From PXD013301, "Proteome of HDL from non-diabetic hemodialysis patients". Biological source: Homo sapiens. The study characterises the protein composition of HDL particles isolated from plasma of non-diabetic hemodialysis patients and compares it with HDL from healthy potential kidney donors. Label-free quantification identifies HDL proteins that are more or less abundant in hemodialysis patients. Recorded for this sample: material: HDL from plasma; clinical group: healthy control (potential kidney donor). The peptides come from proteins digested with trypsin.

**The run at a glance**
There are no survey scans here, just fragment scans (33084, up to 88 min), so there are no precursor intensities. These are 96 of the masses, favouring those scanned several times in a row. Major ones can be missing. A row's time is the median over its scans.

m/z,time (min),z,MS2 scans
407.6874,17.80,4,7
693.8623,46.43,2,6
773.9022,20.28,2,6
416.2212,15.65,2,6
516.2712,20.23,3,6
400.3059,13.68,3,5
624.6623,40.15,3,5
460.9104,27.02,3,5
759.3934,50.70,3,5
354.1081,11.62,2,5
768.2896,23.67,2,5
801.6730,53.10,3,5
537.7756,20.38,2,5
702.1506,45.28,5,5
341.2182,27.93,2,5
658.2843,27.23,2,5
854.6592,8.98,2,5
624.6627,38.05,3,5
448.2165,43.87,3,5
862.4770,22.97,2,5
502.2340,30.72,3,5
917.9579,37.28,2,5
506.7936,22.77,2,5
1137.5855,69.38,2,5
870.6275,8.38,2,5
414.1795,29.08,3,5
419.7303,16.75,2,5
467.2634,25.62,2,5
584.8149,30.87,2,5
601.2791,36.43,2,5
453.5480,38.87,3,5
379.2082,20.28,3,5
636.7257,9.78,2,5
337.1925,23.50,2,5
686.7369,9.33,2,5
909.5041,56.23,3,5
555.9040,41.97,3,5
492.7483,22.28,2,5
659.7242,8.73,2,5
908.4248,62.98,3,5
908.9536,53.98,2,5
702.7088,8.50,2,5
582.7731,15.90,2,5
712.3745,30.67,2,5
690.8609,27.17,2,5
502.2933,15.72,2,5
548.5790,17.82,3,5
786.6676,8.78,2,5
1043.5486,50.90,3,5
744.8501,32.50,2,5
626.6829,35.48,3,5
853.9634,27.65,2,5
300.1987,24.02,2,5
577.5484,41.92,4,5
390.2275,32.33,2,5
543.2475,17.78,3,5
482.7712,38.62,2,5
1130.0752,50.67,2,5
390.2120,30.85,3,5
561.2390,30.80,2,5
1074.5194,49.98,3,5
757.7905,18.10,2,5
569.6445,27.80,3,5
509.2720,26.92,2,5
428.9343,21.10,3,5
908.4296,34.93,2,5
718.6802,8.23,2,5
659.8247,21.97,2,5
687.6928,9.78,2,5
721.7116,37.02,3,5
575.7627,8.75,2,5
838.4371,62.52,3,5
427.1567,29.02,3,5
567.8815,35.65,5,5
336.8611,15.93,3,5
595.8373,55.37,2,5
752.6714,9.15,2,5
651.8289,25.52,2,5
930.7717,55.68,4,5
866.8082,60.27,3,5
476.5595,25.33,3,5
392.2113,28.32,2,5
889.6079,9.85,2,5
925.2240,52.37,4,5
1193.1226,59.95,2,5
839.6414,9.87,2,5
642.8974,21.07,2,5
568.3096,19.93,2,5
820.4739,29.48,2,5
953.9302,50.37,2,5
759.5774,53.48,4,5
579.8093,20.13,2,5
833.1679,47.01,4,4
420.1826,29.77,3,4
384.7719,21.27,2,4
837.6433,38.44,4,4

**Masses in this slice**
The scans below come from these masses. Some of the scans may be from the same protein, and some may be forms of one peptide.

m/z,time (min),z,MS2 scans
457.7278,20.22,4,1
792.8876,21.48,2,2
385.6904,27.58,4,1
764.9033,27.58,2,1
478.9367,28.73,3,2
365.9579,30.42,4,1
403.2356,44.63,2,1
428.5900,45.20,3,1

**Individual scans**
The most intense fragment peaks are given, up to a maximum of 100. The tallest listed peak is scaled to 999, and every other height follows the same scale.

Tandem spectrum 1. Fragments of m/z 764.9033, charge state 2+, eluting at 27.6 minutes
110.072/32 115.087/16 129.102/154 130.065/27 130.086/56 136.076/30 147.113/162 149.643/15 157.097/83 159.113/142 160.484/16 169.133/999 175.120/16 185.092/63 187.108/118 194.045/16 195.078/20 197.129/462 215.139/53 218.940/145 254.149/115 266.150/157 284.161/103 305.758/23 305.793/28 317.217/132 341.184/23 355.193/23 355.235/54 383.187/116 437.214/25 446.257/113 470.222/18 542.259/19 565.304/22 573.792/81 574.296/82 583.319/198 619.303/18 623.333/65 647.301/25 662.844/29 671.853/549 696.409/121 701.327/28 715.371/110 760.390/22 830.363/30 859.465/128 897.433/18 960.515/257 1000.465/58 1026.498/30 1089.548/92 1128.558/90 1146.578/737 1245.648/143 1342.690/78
First choice: VSPVGETYIHEGLK
Estimated probability: 0.99
Protein: Anthrax toxin receptor 2 (ANTXR2, P58335)
Marked peaks: {"169.133": "int(PV-CO)", "1146.578": "y10", "671.853": "y12++", "197.129": "int(PV)", "960.515": "y8", "583.319": "y5", "147.113": "y1", "266.150": "b3-H2O", "129.102": "y1-H2O", "1245.648": "y11", "159.113": "a2", "317.217": "y3", "859.465": "y7", "696.409": "y6", "187.108": "b2", "254.149": "int(PVG)", "446.257": "y4", "715.371": "y13++", "284.161": "b3", "1089.548": "y9", "1128.558": "y10-H2O", "157.097": "int(VG)", "574.296": "y10++ 13C", "573.792": "y10++", "1342.690": "y12", "623.333": "y11++", "185.092": "int(SP)", "130.086": "y1-NH3", "110.072": "immonium H", "136.076": "immonium Y", "662.844": "y12-H2O++", "647.301": "int(PVGETY)", "437.214": "int(IHEG)", "341.184": "int(SPVG)", "565.304": "y5-H2O"}

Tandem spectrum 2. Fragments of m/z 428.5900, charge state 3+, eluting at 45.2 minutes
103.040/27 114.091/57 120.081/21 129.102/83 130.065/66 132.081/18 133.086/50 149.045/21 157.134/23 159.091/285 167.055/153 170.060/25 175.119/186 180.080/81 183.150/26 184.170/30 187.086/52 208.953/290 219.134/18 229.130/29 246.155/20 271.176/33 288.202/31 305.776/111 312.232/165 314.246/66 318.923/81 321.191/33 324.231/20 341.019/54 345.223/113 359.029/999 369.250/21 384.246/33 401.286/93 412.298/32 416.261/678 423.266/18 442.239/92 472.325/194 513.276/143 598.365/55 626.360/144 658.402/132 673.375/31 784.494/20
First choice: GRLDALWALLR
Estimated probability: 0.99
Protein: Anthrax toxin receptor 2 (ANTXR2, P58335)
Marked peaks: {"159.091": "immonium W", "472.325": "y4", "175.119": "y1", "626.360": "b6", "513.276": "b5", "658.402": "y5", "401.286": "y3", "442.239": "b4", "598.365": "a6", "271.176": "y2-NH3", "321.191": "y5-NH3++", "288.202": "y2"}

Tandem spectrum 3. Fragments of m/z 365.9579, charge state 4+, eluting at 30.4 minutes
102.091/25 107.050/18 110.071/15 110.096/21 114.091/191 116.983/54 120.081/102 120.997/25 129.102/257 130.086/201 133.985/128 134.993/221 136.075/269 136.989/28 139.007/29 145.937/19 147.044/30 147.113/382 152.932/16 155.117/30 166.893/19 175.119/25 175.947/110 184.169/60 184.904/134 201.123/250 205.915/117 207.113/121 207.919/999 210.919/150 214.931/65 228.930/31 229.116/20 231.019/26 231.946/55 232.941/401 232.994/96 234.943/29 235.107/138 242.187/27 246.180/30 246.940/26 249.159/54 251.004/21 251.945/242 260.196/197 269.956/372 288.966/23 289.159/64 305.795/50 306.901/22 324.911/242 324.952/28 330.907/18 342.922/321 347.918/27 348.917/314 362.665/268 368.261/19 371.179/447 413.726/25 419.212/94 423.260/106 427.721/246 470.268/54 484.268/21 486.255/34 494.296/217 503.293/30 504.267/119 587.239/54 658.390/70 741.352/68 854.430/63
First choice: [Delta:H(2)C(2)]-KGEREDLIAYLK
Estimated probability: 0.85
Protein: Cytochrome c (CYCS, P62894, Bos taurus), a common contaminant
Marked peaks: {"371.179": "b6++", "147.113": "y1", "136.075": "immonium Y", "362.665": "b6-NH3++", "129.102": "y1-H2O", "427.721": "b7++", "494.296": "y4", "130.086": "y1-NH3", "260.196": "y2", "423.260": "y3", "419.212": "b7-NH3++", "741.352": "b6", "854.430": "b7", "155.117": "b1", "242.187": "y2-H2O", "484.268": "b8++"}

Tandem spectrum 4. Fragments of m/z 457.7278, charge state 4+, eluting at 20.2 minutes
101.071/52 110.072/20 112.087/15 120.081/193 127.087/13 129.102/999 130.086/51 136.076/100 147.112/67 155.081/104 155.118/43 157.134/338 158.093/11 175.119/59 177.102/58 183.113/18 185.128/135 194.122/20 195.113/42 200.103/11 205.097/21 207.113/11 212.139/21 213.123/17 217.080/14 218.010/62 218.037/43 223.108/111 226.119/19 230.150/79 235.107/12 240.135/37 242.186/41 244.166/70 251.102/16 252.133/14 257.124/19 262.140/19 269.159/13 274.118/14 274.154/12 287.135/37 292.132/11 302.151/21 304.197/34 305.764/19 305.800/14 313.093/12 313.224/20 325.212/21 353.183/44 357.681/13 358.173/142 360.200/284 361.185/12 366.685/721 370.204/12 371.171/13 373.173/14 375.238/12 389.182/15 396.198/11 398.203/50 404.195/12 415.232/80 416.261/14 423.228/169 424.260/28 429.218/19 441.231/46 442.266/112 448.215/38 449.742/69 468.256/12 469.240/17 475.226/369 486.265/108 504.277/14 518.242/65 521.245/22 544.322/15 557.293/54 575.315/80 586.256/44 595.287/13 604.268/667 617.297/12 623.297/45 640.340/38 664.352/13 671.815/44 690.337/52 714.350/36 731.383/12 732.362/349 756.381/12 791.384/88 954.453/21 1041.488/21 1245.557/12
First choice: KTGQAPGFSYTDANKN[Deamidated]K
Estimated probability: 0.95
Lower-ranked matches: KTGQAPGFSYTDAN[Deamidated]KNK (prob. 0.05)
Localization is not certain.
Protein: Cytochrome c (CYCS, P62894, Bos taurus), a common contaminant
Marked peaks for the first candidate: {"129.102": "y1-H2O", "120.081": "immonium F", "486.265": "b5", "136.076": "immonium Y", "791.384": "y7", "575.315": "y5", "415.232": "b4", "230.150": "b2", "147.112": "y1", "101.071": "immonium Q", "690.337": "y6", "130.086": "y1-NH3", "398.203": "b4-NH3", "623.297": "y11++", "671.815": "y12++", "448.215": "y12+++", "640.340": "b7", "521.245": "y9++", "212.139": "b2-H2O", "954.453": "y8", "1041.488": "y9", "262.140": "y2", "429.218": "b9-NH3++", "213.123": "b2-NH3", "469.240": "b5-NH3", "504.277": "y4", "269.159": "b3-H2O", "468.256": "b5-H2O", "1245.557": "y11", "396.198": "y7++"}

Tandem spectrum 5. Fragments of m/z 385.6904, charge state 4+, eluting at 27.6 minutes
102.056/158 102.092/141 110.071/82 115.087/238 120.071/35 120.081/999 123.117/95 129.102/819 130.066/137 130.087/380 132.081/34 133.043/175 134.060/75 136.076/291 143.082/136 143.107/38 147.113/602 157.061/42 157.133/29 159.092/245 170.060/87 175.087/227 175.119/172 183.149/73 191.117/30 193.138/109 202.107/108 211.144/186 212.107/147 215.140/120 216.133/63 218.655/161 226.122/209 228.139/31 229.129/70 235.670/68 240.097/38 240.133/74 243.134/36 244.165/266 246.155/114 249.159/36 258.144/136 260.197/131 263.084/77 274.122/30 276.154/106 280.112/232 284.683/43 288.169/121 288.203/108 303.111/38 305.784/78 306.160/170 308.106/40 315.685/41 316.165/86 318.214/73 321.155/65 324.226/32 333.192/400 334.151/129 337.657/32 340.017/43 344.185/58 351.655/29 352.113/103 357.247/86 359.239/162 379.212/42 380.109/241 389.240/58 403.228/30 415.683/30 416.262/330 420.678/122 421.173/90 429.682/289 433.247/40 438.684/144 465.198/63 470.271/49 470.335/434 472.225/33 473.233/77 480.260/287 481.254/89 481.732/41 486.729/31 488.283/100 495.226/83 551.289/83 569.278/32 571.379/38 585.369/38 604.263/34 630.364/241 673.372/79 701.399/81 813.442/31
First choice: C[Carbamidomethyl]FKEHSSLAFWK
Estimated probability: 0.99
Protein: Beta-2-glycoprotein 1 (APOH, P02749)
Marked peaks: {"120.081": "immonium F", "129.102": "y1-H2O", "147.113": "y1", "333.192": "y2", "130.087": "y1-NH3", "429.682": "b7-H2O++", "480.260": "y3", "159.092": "immonium W", "280.112": "a2", "133.043": "a1", "102.056": "immonium E", "438.684": "b7++", "276.154": "y4++", "316.165": "y2-NH3", "495.226": "b8++", "110.071": "immonium H", "308.106": "b2", "274.122": "b4-H2O++", "351.655": "b5++"}

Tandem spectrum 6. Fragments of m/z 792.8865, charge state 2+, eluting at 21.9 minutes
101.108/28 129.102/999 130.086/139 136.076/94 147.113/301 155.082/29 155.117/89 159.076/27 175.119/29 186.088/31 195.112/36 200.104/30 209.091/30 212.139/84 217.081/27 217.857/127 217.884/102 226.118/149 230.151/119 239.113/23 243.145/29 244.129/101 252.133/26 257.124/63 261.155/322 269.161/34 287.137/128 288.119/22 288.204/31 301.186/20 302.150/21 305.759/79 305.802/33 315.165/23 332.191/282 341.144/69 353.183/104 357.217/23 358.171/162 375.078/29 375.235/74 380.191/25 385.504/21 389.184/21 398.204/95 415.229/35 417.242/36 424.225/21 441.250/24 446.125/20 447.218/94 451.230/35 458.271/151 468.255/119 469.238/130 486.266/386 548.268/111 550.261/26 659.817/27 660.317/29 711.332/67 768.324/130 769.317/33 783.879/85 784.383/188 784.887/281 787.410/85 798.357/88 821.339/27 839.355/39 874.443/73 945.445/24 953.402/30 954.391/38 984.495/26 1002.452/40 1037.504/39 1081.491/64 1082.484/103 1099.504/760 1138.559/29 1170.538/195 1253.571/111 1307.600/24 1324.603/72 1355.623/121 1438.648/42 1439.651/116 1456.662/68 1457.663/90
Compared with scan 4, the neutral mass is about 243.12 Da lighter. The peaks in common include that scan's b2, b4, b5 and y1. Shifted by that mass: scan 4's y4 to 261.155 (y2 here), y5 to 332.191 (y3 here), y6 to 447.218 (y4 here), y7 to 548.268 (y5 here), y8 to 711.332 (y6 here).
First choice: KTGQAPGFSYTDANK
Estimated probability: 0.99
Protein: Cytochrome c (CYCS, P62894, Bos taurus), a common contaminant
Marked peaks: {"129.102": "y1-H2O", "1099.504": "y10", "486.266": "b5", "261.155": "y2", "147.113": "y1", "332.191": "y3", "784.887": "parent-NH3++ 13C", "1170.538": "y11", "784.383": "parent-NH3++", "358.171": "int(TGQA)", "458.271": "a5", "226.118": "int(APG)", "130.086": "y1-NH3", "469.238": "b5-NH3", "287.137": "int(TGQ)", "1355.623": "y13", "230.151": "b2", "468.255": "b5-H2O", "1439.651": "y14-NH3", "548.268": "y5", "1253.571": "b12", "1082.484": "y10-NH3", "244.129": "y2-NH3", "398.204": "b4-NH3", "136.076": "immonium Y", "447.218": "y4", "1457.663": "y14 13C", "798.357": "y7", "783.879": "parent-H2O++", "787.410": "b8", "212.139": "b2-H2O", "874.443": "b9", "1324.603": "b13", "1456.662": "y14", "711.332": "y6", "1081.491": "y10-H2O", "257.124": "int(GQA)", "1438.648": "b14", "1002.452": "y9", "1037.504": "b10", "415.229": "b4", "269.161": "b3-H2O", "186.088": "int(GQ)", "200.104": "int(QA)", "155.082": "int(PG)", "243.145": "y2-H2O", "1138.559": "b11", "101.108": "a1", "217.081": "int(TD)", "159.076": "int(TG)", "550.261": "y10++", "945.445": "y8", "1307.600": "b13-NH3", "315.165": "y3-NH3", "288.119": "int(TDA)", "302.150": "int(PGF)", "389.184": "int(PGFS)"}

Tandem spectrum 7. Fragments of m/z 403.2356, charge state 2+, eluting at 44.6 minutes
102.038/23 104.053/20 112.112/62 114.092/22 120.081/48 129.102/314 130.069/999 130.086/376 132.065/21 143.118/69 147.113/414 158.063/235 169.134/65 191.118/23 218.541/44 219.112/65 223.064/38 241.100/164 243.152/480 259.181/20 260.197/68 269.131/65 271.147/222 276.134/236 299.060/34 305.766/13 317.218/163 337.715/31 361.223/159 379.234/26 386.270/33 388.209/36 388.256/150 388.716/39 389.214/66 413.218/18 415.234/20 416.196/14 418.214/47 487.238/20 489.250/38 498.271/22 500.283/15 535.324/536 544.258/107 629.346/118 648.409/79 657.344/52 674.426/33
First choice: [Delta:H(2)C(2)]-MIFAGIK
Estimated probability: 0.85
Protein: Cytochrome c (CYCS, P62894, Bos taurus), a common contaminant
Marked peaks: {"130.069": "a1", "535.324": "y5", "243.152": "a2", "147.113": "y1", "130.086": "y1-NH3", "129.102": "y1-H2O", "276.134": "int(FAG)", "158.063": "b1", "271.147": "b2", "317.218": "y3", "388.256": "y4", "648.409": "y6", "260.197": "y2", "219.112": "int(FA)", "120.081": "immonium F", "418.214": "b3", "489.250": "b4", "191.118": "int(FA-CO)", "104.053": "immonium M"}

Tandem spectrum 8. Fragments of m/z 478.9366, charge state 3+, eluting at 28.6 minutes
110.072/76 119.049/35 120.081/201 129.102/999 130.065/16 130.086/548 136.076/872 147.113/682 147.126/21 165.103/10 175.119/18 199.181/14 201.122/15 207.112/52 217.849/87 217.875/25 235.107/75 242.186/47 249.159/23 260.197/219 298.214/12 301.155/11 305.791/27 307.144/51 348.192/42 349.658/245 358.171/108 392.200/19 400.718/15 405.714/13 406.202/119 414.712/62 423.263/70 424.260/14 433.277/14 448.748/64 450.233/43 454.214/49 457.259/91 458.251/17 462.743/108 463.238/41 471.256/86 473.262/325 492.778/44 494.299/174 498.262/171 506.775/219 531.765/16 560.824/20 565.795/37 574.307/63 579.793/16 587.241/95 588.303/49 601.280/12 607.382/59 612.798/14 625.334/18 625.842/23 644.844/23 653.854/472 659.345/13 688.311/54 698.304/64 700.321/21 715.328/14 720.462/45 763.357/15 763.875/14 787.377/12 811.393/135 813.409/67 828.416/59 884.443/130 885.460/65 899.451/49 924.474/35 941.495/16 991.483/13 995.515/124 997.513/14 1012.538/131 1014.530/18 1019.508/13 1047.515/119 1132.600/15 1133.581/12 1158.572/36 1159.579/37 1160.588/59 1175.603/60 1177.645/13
Relative to scan 3, this peptide measures about 26.01 Da lighter. The peaks in common include scan 3's y1, y2, y3 and y4. Moved by the same mass, divided by the ion's charge: scan 3's b6 to 715.328, b6++ to 358.171, b7 to 828.416, b7++ to 414.712, b8++ to 471.256.
First choice: KGEREDLIAYLK
Estimated probability: 0.99
Protein: Cytochrome c (CYCS, P62894, Bos taurus), a common contaminant
Marked peaks: {"129.102": "y1-H2O", "136.076": "immonium Y", "147.113": "y1", "130.086": "y1-NH3", "653.854": "y11++", "473.262": "parent-NH3+++", "349.658": "b6-NH3++", "506.775": "b9++", "260.197": "y2", "494.299": "y4", "498.262": "b9-NH3++", "811.393": "b7-NH3", "1012.538": "b9", "995.515": "b9-NH3", "406.202": "b7-NH3++", "358.171": "b6++", "462.743": "b8-NH3++", "471.256": "b8++", "235.107": "int(AY)", "423.263": "y3", "698.304": "b6-NH3", "414.712": "b7++", "1175.603": "b10", "828.416": "b7", "607.382": "y5", "207.112": "int(AY-CO)", "588.303": "b10++", "242.186": "y2-H2O", "720.462": "y6", "348.192": "int(IAY)", "1159.579": "b10-NH3 13C", "1158.572": "b10-NH3", "924.474": "b8-NH3", "644.844": "b11++", "560.824": "y9++", "625.334": "y10++", "941.495": "b8", "579.793": "b10-NH3++", "715.328": "b6", "405.714": "b7-H2O++", "298.214": "int(LIA)"}

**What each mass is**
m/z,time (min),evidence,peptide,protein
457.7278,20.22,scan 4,KTGQAPGFSYTDANKN[Deamidated]K (site uncertain),"CYCS of Bos taurus, a contaminant"
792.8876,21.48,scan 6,KTGQAPGFSYTDANK,"CYCS of Bos taurus, a contaminant"
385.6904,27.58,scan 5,C[Carbamidomethyl]FKEHSSLAFWK,APOH
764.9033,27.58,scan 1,VSPVGETYIHEGLK,ANTXR2
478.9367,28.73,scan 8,KGEREDLIAYLK,"CYCS of Bos taurus, a contaminant"
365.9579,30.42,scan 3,[Delta:H(2)C(2)]-KGEREDLIAYLK,"CYCS of Bos taurus, a contaminant"
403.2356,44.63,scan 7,[Delta:H(2)C(2)]-MIFAGIK,"CYCS of Bos taurus, a contaminant"
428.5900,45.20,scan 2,GRLDALWALLR,ANTXR2

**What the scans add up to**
- Scans 1 and 2: 2 peptides of Anthrax toxin receptor 2 (ANTXR2, P58335). These scans cover residues 112-125 and 450-460 of its 489 residues.
- Scans 3, 4, 6, 7 and 8: 4 peptides of Cytochrome c (CYCS, P62894, Bos taurus), a common contaminant. These scans cover residues 40-56, 81-87 and 89-100 of its 105 residues.